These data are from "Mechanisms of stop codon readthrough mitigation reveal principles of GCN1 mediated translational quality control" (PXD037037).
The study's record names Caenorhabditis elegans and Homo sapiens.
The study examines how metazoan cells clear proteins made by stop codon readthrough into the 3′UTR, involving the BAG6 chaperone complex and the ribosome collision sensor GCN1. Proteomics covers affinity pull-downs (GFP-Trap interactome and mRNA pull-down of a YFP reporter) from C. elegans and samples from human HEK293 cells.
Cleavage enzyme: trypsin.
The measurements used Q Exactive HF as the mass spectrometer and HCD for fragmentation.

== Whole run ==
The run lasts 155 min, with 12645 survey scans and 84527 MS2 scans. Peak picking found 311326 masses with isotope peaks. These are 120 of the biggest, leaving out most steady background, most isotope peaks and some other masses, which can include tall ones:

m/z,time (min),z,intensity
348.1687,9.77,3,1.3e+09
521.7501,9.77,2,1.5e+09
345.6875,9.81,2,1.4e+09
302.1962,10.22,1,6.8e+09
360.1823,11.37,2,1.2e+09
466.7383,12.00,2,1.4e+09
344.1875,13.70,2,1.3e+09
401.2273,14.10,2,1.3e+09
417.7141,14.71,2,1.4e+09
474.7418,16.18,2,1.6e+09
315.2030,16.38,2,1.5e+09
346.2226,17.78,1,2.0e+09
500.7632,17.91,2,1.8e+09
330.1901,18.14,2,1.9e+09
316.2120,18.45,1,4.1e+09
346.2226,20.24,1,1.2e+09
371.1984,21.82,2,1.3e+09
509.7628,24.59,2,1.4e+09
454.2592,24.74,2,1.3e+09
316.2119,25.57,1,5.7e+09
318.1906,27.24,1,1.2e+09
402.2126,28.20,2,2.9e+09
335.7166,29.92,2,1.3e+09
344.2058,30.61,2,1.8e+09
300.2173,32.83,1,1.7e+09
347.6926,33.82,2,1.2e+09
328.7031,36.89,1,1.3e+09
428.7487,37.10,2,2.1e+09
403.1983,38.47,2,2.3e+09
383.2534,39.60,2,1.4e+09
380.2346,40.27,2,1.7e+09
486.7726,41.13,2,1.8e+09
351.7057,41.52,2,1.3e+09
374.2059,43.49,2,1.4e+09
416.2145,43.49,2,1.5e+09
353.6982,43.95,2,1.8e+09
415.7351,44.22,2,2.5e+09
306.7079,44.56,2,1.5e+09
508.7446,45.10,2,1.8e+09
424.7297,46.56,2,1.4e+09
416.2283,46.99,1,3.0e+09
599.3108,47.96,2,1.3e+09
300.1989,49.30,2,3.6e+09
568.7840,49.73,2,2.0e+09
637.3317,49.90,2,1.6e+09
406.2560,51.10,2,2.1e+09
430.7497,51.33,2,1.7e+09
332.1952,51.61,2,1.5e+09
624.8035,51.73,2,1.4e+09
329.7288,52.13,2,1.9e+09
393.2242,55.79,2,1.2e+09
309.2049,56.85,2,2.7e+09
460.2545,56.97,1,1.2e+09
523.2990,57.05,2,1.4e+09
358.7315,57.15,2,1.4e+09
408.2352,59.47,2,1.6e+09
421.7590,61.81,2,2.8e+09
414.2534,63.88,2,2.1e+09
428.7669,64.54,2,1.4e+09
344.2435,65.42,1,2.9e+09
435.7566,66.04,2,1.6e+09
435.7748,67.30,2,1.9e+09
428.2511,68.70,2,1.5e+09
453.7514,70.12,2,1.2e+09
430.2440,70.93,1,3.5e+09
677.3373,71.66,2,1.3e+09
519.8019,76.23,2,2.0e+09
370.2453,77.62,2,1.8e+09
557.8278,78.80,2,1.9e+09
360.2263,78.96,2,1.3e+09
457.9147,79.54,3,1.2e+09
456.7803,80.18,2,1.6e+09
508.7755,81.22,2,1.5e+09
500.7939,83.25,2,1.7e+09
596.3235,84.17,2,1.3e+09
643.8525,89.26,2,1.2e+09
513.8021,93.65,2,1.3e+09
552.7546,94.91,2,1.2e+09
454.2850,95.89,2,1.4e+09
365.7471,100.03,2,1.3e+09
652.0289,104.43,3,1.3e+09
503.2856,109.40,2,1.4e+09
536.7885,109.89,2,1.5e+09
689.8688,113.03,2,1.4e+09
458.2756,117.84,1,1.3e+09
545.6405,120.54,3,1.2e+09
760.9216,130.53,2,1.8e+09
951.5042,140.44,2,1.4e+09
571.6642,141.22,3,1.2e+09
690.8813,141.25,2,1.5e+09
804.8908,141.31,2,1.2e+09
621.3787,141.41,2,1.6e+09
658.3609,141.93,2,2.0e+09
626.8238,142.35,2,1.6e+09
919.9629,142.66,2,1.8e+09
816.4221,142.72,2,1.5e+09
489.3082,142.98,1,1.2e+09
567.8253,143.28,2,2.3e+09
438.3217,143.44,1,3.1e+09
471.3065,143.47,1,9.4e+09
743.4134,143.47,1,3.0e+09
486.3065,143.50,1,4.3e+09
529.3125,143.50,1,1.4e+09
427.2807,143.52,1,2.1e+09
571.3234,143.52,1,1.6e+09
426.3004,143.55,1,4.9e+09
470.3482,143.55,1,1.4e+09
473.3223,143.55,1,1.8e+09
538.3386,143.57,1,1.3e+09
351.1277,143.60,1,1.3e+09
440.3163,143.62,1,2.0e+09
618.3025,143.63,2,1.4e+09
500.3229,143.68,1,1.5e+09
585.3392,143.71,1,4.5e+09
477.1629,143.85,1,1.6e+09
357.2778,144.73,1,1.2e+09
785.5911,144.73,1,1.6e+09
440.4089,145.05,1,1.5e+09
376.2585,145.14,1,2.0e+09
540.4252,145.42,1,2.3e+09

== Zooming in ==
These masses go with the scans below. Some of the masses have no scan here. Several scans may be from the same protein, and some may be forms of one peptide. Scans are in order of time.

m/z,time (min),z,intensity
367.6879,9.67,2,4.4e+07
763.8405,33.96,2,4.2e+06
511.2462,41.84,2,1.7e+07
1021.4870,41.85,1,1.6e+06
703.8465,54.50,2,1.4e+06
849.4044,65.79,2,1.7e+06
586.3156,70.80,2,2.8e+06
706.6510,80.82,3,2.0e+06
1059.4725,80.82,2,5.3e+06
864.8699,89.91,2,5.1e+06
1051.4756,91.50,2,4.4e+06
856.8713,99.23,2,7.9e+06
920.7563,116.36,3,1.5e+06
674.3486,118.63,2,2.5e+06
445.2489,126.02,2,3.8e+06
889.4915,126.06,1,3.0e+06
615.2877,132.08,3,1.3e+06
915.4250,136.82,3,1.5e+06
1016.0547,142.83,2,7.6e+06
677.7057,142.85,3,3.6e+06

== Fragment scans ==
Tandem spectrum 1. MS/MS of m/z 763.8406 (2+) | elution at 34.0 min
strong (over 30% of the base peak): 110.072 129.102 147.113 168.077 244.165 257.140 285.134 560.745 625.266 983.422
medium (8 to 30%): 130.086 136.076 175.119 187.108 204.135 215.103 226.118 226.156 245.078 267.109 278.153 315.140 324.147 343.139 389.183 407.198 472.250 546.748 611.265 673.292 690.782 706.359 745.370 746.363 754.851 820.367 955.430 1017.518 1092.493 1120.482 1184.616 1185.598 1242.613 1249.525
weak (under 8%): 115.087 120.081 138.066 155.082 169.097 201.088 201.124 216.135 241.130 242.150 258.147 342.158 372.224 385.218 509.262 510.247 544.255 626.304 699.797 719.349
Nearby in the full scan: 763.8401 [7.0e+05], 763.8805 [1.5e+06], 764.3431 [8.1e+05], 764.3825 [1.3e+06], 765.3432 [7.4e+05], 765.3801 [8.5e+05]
Fragment assignments: -
Plausible peptides: no peptide assigned

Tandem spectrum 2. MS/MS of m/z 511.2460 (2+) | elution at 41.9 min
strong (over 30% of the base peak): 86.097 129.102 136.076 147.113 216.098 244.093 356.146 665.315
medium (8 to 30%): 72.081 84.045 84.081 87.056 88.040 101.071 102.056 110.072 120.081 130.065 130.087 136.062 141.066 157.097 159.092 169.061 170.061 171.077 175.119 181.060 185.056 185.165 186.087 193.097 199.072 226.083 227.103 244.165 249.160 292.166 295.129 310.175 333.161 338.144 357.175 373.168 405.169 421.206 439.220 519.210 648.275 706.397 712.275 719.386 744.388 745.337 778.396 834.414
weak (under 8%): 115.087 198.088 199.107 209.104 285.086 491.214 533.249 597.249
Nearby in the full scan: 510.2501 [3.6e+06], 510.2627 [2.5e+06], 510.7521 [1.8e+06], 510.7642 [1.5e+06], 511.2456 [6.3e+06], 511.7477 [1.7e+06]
Fragment assignments: Imm-E-H2O at 84.045, Imm-K-NH3 at 84.081, Imm-L/I at 86.097, a1 at 87.056, Imm-E at 102.056, y1-H2O at 129.102, y1-NH3 at 130.087, Imm-Y at 136.076, y1 at 147.113, internal PE-CO at 199.107, a2 at 216.098, b2-H2O at 226.083, internal PE at 227.103, b2 at 244.093, y2-H2O at 292.166, y2 at 310.175, y5(2+) at 333.161, internal PEE at 356.146, b3 at 357.175, y3-H2O at 421.206, y3 at 439.220, internal PEEY at 519.210, y5 at 665.315, y6 at 778.396
Plausible peptides: {"NEIPEEYK": "secure"}
Protein: MICOS complex subunit MIC19 (chch-3, Q21551)

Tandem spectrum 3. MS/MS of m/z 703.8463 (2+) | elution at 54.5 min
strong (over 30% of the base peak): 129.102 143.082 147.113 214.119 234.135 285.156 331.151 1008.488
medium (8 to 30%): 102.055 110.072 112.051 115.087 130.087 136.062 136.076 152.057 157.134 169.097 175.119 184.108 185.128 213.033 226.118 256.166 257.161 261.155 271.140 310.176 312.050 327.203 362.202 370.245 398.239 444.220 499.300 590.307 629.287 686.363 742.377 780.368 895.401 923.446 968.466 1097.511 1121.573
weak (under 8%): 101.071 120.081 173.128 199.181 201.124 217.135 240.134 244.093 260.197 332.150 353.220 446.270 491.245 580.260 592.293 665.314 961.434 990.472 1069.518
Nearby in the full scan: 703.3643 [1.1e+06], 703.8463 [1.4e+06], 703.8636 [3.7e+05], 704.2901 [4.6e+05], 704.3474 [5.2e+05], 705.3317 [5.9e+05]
Compared with scan 2, the neutral mass is about 385.20 Da heavier. The peaks in common include scan 2's y1, y2 and y5. Shifted by that mass: scan 2's b2 to 629.287 (b5 here), b3 to 742.377 (b6 here).
Fragment assignments: Imm-E at 102.055, y1-H2O at 129.102, y1-NH3 at 130.087, Imm-Y at 136.076, y1 at 147.113, a2 at 201.124, y2 at 310.176, b5 at 629.287, y5 at 665.314, b6 at 742.377, b8 at 968.466, a9 at 1069.518, b9 at 1097.511
Plausible peptides: {"IDRN(deam)EIPEEYK": "favoured"}
Protein: MICOS complex subunit MIC19 (chch-3, Q21551), if the peptide is right

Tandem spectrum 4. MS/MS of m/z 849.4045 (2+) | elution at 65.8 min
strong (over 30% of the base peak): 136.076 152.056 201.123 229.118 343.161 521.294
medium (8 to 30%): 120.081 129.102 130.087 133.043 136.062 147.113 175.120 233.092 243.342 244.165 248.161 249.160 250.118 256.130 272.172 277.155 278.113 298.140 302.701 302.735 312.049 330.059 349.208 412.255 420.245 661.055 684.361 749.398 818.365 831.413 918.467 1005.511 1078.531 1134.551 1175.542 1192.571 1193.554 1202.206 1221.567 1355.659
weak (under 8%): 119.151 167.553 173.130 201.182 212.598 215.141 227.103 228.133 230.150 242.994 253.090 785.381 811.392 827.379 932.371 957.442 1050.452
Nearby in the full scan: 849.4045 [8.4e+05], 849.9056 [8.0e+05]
Fragment assignments: y1-H2O at 129.102, y1-NH3 at 130.087, Imm-Y at 136.076, y1 at 147.113, a2 at 201.123, internal LT at 215.141, internal IN at 228.133, b2 at 229.118, y2-H2O at 230.150, y2 at 248.161, internal NY-CO at 250.118, internal NY at 278.113, b3 at 343.161, y3 at 349.208, y4 at 420.245, y5 at 521.294, y7 at 749.398, b8-NH3 at 932.371, y10 at 1078.531, y11-NH3 at 1175.542, y11 at 1192.571, y12 at 1355.659
Plausible peptides: {"DINYNSNQDLTATTK": "secure"}
Protein: Titin-like (CELE_ZK616.61, D0G912)

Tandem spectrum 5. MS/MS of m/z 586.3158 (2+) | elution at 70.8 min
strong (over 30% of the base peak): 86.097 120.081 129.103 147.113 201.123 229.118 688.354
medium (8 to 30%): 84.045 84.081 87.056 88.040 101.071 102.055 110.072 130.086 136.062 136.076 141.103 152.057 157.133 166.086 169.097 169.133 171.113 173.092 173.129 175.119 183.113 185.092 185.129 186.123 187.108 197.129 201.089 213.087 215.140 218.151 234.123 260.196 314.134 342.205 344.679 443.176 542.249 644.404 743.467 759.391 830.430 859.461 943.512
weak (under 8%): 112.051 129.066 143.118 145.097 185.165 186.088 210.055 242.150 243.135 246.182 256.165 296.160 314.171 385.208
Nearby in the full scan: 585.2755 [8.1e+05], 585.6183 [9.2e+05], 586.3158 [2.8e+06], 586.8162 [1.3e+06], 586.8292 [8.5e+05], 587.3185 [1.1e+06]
Fragment assignments: Imm-E-H2O at 84.045, Imm-K-NH3 at 84.081, Imm-L/I at 86.097, Imm-D at 88.040, Imm-E at 102.055, y1-H2O at 129.103, y1-NH3 at 130.086, internal AP-CO at 141.103, y1 at 147.113, internal LA-CO at 157.133, internal AP at 169.097, internal LA at 185.129, a2 at 201.123, internal EL-CO at 215.140, b2 at 229.118, internal EL at 243.135, y2 at 246.182, internal LAA at 256.165, internal ELA-H2O at 296.160, internal PTD at 314.134, internal ELA at 314.171, b3 at 342.205, y6(2+) at 344.679, internal ELAA at 385.208, internal PTDE at 443.176, internal PTDEV at 542.249, y6 at 688.354, y7 at 759.391, y8 at 830.430, y9 at 943.512
Plausible peptides: {"VELAAPTDEVK": "secure"}
Protein: Bestrophin homolog 17 (best-17, Q22566)

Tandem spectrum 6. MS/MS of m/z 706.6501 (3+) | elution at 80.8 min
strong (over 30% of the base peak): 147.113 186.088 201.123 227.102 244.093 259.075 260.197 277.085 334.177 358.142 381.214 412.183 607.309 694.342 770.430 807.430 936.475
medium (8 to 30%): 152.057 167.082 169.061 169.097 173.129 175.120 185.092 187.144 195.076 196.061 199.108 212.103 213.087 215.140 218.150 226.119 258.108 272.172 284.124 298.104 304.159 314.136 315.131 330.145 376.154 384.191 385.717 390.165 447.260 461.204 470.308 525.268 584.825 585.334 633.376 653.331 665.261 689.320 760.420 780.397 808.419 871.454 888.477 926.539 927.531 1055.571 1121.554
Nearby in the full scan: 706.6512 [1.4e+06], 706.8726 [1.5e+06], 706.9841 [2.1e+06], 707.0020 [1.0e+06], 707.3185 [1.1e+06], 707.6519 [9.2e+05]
Fragment assignments: y1 at 147.113, internal GAG at 186.088, y2-NH3 at 201.123, b2-CH4SO at 213.087, y2 at 218.150, b2-H2O at 259.075, b2 at 277.085, y5(2+) at 304.159, internal SPE at 314.136, internal GQE at 315.131, b3-H2O at 358.142, b3 at 376.154, y3 at 381.214, internal PEY at 390.165, internal PEYA at 461.204, y5 at 607.309, b6-H2O at 665.261, y6 at 694.342, y7 at 807.430, y8 at 936.475, y10 at 1121.554
Plausible peptides: {"EM(ox)VYGSADGAGQELSPEYAK": "secure"}
Protein: Reticulocalbin-3 (calu-1, G5EBH7)
Looks chimeric with: GADIEGVHYVVPR, 2+, precursor 706.37. Ions: y1 at 175.120, b3 at 244.093, y2 at 272.172, y4 at 470.308, y5 at 633.376, y6 at 770.430, y9 at 1055.571

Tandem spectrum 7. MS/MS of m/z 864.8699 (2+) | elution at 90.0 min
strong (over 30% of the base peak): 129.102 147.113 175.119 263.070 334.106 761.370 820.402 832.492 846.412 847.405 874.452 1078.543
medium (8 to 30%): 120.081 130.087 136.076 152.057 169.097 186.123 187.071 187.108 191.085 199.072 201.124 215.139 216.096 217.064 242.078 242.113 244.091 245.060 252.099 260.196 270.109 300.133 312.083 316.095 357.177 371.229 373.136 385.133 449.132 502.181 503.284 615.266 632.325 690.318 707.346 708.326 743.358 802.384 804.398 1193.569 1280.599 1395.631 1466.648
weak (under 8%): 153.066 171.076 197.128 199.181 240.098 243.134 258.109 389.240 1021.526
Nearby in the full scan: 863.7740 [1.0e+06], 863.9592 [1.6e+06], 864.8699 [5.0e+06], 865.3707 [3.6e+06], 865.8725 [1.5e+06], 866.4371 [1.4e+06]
Fragment assignments: Imm-F at 120.081, y1-H2O at 129.102, y1-NH3 at 130.087, y1 at 147.113, internal DA at 187.071, b2-CH4SO at 199.072, internal IE-CO at 215.139, internal EN-CO at 216.096, internal IE at 243.134, internal EN at 244.091, b2-H2O at 245.060, y2 at 260.196, b2 at 263.070, b3-CH4SO at 270.109, b3-H2O at 316.095, b3 at 334.106, internal NEL at 357.177, y3-H2O at 371.229, internal EEN at 373.136, b4-CH4SO at 385.133, y3 at 389.240, b4 at 449.132, internal EENE at 502.181, y4 at 503.284, y5 at 632.325, y6-H2O at 743.358, y6 at 761.370, y7 at 874.452, y8 at 1021.526, y9 at 1078.543, y10 at 1193.569, y11 at 1280.599, y12 at 1395.631
Plausible peptides: {"M(ox)DADSDGFIEENELK": "secure"}
Protein: Reticulocalbin-3 (calu-1, G5EBH7)

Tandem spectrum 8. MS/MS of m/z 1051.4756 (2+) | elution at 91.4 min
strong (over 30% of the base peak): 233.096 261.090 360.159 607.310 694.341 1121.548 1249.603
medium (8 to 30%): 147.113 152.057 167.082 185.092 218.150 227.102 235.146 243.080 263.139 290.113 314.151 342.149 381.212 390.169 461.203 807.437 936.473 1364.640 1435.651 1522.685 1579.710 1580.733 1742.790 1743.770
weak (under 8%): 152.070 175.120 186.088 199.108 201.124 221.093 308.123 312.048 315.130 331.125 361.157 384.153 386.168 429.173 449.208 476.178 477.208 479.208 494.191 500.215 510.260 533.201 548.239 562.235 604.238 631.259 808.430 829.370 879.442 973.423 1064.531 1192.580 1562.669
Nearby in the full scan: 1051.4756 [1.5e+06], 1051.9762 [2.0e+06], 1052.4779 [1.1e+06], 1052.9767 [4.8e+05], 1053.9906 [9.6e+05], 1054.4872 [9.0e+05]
Compared with scan 6, the neutral mass is about 15.99 Da lighter. Shared peaks include that scan's y1, y2, y3, y5, y6, y7, y8 and y10. Moved by the same mass: scan 6's b2 to 261.090, b3 to 360.159.
Fragment assignments: y1 at 147.113, internal SP-H2O at 167.082, internal SP at 185.092, internal GQ at 186.088, internal PE-CO at 199.108, y2-NH3 at 201.124, y2 at 218.150, internal YG at 221.093, internal PE at 227.102, a2 at 233.096, internal VY-CO at 235.146, b2-H2O at 243.080, b2 at 261.090, internal VY at 263.139, internal YGS-H2O at 290.113, internal YGS at 308.123, internal GQE at 315.130, internal GSAD at 331.125, b3-H2O at 342.149, b3 at 360.159, y3 at 381.212, internal AGQE at 386.168, internal PEY at 390.169, internal PEYA at 461.203, y4 at 510.260, b5-H2O at 562.235, y5 at 607.310, y6 at 694.341, y7 at 807.437, y8 at 936.473, y9 at 1064.531, y10 at 1121.548, y11 at 1192.580, y12 at 1249.603, y13 at 1364.640, y14 at 1435.651, y15 at 1522.685, y16-NH3 at 1562.669, y16 at 1579.710, y17 at 1742.790
Plausible peptides: {"EMVYGSADGAGQELSPEYAK": "secure"}
Protein: Reticulocalbin-3 (calu-1, G5EBH7)

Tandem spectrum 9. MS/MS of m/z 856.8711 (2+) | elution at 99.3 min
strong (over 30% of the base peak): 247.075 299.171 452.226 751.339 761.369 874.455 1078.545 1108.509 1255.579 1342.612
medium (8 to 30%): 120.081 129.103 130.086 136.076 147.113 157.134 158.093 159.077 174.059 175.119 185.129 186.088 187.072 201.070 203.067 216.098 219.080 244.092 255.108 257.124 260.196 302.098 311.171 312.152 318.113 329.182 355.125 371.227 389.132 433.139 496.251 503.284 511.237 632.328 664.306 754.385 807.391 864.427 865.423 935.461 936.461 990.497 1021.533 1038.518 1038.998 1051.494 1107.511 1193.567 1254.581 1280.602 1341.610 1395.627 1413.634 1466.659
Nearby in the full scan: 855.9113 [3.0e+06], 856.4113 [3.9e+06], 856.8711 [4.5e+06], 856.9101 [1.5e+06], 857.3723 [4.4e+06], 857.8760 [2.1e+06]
Compared with scan 7, the neutral mass is about 16.00 Da lighter. The peaks in common include scan 7's y5, y6, y7, y8, y9, y10, y11 and y12. Shifted by that mass: scan 7's b2 to 247.075, b3 to 318.113, b4 to 433.139.
Fragment assignments: Imm-F at 120.081, y1-H2O at 129.103, y1-NH3 at 130.086, y1 at 147.113, a2 at 219.080, b2 at 247.075, y2 at 260.196, internal DAD at 302.098, b3 at 318.113, y3-H2O at 371.227, internal DADS at 389.132, b4 at 433.139, y4 at 503.284, y5 at 632.328, y6 at 761.369, y7 at 874.455, y8 at 1021.533, y9 at 1078.545, y10 at 1193.567, y11 at 1280.602, y12 at 1395.627, y13 at 1466.659
Plausible peptides: {"MDADSDGFIEENELK": "secure"}
Protein: Reticulocalbin-3 (calu-1, G5EBH7)

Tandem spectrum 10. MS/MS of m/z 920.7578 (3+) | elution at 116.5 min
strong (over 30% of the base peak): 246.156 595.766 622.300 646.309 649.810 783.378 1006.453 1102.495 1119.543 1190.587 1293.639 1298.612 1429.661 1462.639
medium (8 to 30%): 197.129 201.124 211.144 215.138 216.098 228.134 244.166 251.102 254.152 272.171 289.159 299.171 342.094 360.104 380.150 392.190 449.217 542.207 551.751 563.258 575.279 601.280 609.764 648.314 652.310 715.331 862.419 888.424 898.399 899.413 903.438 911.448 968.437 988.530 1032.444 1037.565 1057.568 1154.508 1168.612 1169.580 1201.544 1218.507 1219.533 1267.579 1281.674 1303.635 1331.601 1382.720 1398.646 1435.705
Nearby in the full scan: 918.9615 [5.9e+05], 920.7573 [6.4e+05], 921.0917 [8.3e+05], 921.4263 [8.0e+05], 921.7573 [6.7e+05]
Fragment assignments: internal PV at 197.129, b2 at 228.134, y2 at 246.156, internal PVG at 254.152, y7(2+) at 392.190, y10(2+) at 551.751, y5 at 575.279, y11(2+) at 601.280, b9(2+) at 609.764, y6 at 646.309, y12(2+) at 649.810, y13(2+) at 715.331, y7 at 783.378, y8 at 898.399, b7-H2O at 899.413, b8-CH4SO at 968.437, b8 at 1032.444, y10 at 1102.495, y11 at 1201.544, b9 at 1218.507, y12 at 1298.612, b10 at 1331.601, b11-CH4SO at 1398.646, y13 at 1429.661, b11 at 1462.639
Plausible peptides: {"LNQEEM(ox)RDWIMPVGFDHAEAEAR": "secure"}
Protein: Reticulocalbin-3 (calu-1, G5EBH7)

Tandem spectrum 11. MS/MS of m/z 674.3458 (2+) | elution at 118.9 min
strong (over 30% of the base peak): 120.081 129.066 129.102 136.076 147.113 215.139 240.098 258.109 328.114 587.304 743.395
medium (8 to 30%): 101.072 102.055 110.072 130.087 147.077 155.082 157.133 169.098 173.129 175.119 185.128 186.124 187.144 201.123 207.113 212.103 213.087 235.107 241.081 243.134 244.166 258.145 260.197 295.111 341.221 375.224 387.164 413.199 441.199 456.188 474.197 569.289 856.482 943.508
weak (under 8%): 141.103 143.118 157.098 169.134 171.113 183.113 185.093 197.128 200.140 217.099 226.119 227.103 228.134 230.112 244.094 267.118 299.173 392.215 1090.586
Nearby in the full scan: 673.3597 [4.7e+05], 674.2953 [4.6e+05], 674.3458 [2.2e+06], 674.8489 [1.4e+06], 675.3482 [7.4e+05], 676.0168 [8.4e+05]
Fragment assignments: Imm-Q at 101.072, a1 at 102.055, Imm-F at 120.081, y1-H2O at 129.102, y1-NH3 at 130.087, internal IG-CO at 143.118, y1 at 147.113, internal GV at 157.098, internal VP-CO at 169.134, internal IG at 171.113, internal SI-CO at 173.129, internal SI-H2O at 183.113, internal PD-CO at 185.093, internal VP at 197.128, internal SI at 201.123, internal FS-CO at 207.113, internal PD at 213.087, internal FS-H2O at 217.099, a2 at 230.112, internal FS at 235.107, b2-H2O at 240.098, b2-NH3 at 241.081, b2 at 258.109, internal SIG at 258.145, y2 at 260.197, internal PDD at 328.114, y3 at 375.224, b3-H2O at 387.164, internal PDDL at 441.199, b4-H2O at 474.197, y5-H2O at 569.289, y5 at 587.304, y7 at 743.395, y8 at 856.482, y9 at 943.508, y10 at 1090.586
Plausible peptides: {"EQFSIGVPDDLK": "secure"}
Protein: Cytoplasmic aconitate hydratase (aco-1, Q23500)

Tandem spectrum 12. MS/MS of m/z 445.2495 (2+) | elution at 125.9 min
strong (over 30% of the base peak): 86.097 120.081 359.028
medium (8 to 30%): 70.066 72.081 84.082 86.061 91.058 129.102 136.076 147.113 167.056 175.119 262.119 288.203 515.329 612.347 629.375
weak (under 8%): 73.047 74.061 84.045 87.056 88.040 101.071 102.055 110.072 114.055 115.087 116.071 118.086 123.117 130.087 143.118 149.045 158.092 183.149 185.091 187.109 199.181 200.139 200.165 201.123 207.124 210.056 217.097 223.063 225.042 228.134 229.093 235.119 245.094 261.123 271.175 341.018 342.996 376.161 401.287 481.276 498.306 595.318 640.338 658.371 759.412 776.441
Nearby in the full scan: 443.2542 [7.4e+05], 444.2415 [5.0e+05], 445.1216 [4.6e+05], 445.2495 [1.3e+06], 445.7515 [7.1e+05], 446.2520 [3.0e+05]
Fragment assignments: a1 at 86.061, Imm-L/I at 86.097, Imm-N at 87.056, b1 at 114.055, Imm-F at 120.081, y1-NH3 at 158.092, y1 at 175.119, internal NL-CO at 200.139, internal NL at 228.134, internal NN at 229.093, b2 at 261.123, internal FN at 262.119, y2-NH3 at 271.175, y2 at 288.203, internal FNN at 376.161, y3 at 401.287, y4-NH3 at 498.306, y4 at 515.329, y5-NH3 at 612.347, y5 at 629.375, y6-NH3 at 759.412, y6 at 776.441
Plausible peptides: {"(ac)-AFNNLIR": "secure"}
Protein: Cytoplasmic aconitate hydratase (aco-1, Q23500)

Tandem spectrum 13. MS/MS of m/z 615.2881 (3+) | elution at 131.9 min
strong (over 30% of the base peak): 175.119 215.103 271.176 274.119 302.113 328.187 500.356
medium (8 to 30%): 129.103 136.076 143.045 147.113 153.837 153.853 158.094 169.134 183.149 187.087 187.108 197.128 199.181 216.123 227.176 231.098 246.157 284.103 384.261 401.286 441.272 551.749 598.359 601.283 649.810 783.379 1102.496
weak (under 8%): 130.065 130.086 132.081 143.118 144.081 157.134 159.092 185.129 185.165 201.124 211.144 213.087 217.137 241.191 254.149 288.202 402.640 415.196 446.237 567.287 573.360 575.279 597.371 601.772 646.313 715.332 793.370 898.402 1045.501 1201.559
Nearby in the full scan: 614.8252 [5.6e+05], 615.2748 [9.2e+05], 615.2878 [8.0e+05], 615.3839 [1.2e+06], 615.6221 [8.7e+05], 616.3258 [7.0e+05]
Against scan 10, this peptide measures about 916.41 Da lighter. The peaks in common include scan 10's y7, y8, y10, y10(2+), y11, y11(2+), y12(2+) and y13(2+). Shifted by that mass: scan 10's b10 to 415.196 (b3 here).
Fragment assignments: y1-NH3 at 158.094, Imm-W at 159.092, y1 at 175.119, y2 at 246.157, internal PVG at 254.149, a2 at 274.119, b2-H2O at 284.103, b2 at 302.113, b3 at 415.196, y4 at 446.237, y10(2+) at 551.749, y5 at 575.279, y11(2+) at 601.283, y6 at 646.313, y12(2+) at 649.810, y13(2+) at 715.332, y7 at 783.379, y8 at 898.402, y10 at 1102.496, y11 at 1201.559
Plausible peptides: {"DWIMPVGFDHAEAEAR": "secure"}
Protein: Reticulocalbin-3 (calu-1, G5EBH7)

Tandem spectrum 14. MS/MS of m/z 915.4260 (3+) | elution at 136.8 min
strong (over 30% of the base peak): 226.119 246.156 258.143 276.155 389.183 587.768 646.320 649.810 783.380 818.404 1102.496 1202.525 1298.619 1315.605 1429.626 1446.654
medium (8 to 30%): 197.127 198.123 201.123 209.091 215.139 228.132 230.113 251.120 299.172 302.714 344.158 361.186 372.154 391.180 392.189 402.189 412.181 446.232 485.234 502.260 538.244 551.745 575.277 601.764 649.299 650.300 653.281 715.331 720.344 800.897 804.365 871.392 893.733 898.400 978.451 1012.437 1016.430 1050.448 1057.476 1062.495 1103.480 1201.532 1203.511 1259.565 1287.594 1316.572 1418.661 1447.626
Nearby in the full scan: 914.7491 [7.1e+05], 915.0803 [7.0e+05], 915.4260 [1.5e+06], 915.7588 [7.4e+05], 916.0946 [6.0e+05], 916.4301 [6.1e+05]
Compared with scan 10, this peptide measures about 16.00 Da lighter. Recurring here: scan 10's y7, y7(2+), y8, y10, y10(2+), y12, y12(2+) and y13(2+). Shifted by that mass, divided by the ion's charge: scan 10's b8 to 1016.430, b9 to 1202.525, b9(2+) to 601.764, b10 to 1315.605, b11 to 1446.654.
Fragment assignments: internal PV at 197.127, b2 at 228.132, y2 at 246.156, y7(2+) at 392.189, y4 at 446.232, b4 at 485.234, y10(2+) at 551.745, y5 at 575.277, b9(2+) at 601.764, y6 at 646.320, b10-H2O(2+) at 649.299, y12(2+) at 649.810, y13(2+) at 715.331, y7 at 783.380, y8 at 898.400, b8 at 1016.430, y18-NH3(2+) at 1057.476, y10 at 1102.496, b9 at 1202.525, y12 at 1298.619, b10 at 1315.605, a11 at 1418.661, y13 at 1429.626, b11 at 1446.654
Plausible peptides: {"LNQEEMRDWIMPVGFDHAEAEAR": "secure"}
Protein: Reticulocalbin-3 (calu-1, G5EBH7)

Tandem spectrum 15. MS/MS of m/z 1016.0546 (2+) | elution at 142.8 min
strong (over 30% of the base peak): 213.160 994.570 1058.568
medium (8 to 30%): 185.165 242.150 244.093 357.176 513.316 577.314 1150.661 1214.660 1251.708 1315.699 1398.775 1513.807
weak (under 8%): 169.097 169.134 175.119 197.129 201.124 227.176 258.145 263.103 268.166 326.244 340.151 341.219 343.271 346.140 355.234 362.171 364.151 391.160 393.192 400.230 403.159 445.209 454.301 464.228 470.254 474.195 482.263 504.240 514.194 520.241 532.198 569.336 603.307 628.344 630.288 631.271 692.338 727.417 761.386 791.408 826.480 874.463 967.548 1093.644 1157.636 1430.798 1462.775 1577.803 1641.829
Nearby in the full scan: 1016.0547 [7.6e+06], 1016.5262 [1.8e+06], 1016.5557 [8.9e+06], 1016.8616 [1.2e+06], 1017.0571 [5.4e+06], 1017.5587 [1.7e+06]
Fragment assignments: y1 at 175.119, a2 at 185.165, b2 at 213.160, internal TGV at 258.145, internal VPA at 268.166, b3 at 326.244, internal DFT-H2O at 346.140, internal ILQ at 355.234, internal LQD at 357.176, internal DFT at 364.151, internal QDF at 391.160, y3 at 393.192, y4-CH4SO at 400.230, b4 at 454.301, y4 at 464.228, internal PAVVD at 482.263, y5-CH4SO at 513.316, b5 at 569.336, y5 at 577.314, y6-CH4SO at 628.344, y6 at 692.338, y7 at 791.408, y8-CH4SO at 826.480, b8 at 874.463, y10-CH4SO at 994.570, y10 at 1058.568, y11-CH4SO at 1093.644, y12-CH4SO at 1150.661, y11 at 1157.636, y12 at 1214.660, y13-CH4SO at 1251.708, y13 at 1315.699, y14-CH4SO at 1398.775, y14 at 1462.775, y15-CH4SO at 1513.807, y15 at 1577.803
Plausible peptides: {"VILQDFTGVPAVVDLAAM(ox)R": "secure"}
Protein: Cytoplasmic aconitate hydratase (aco-1, Q23500)

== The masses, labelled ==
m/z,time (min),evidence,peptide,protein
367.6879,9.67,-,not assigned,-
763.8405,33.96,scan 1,not assigned,-
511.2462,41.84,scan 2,NEIPEEYK,chch-3
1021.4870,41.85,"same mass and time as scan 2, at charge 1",NEIPEEYK,chch-3
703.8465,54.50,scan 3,IDRN(deam)EIPEEYK (uncertain),"chch-3, if the peptide is right"
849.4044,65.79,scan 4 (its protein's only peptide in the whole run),DINYNSNQDLTATTK,Titin-like (D0G912) (rests on one peptide)
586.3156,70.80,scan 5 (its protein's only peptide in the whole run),VELAAPTDEVK,best-17 (rests on one peptide)
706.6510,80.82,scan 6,EM(ox)VYGSADGAGQELSPEYAK,calu-1
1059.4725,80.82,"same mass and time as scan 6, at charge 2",EM(ox)VYGSADGAGQELSPEYAK,calu-1
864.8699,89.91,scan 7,M(ox)DADSDGFIEENELK,calu-1
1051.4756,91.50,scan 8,EMVYGSADGAGQELSPEYAK,calu-1
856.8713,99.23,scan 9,MDADSDGFIEENELK,calu-1
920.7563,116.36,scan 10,LNQEEM(ox)RDWIMPVGFDHAEAEAR,calu-1
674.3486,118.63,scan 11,EQFSIGVPDDLK,aco-1
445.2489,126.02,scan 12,(ac)-AFNNLIR,aco-1
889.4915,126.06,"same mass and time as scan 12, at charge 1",(ac)-AFNNLIR,aco-1
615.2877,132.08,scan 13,DWIMPVGFDHAEAEAR,calu-1
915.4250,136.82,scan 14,LNQEEMRDWIMPVGFDHAEAEAR,calu-1
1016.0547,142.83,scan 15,VILQDFTGVPAVVDLAAM(ox)R,aco-1
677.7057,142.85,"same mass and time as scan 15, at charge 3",VILQDFTGVPAVVDLAAM(ox)R,aco-1

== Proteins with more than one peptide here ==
- Scans 6, 7, 8, 9, 10, 13 and 14: 4 peptides of Reticulocalbin-3 (calu-1, G5EBH7). These scans cover residues 72-86, 125-144 and 246-268 of its 314 residues.
- Scans 11, 12 and 15: 3 peptides of Cytoplasmic aconitate hydratase (aco-1, Q23500). These scans cover residues 2-8, 81-99 and 831-842 of its 887 residues.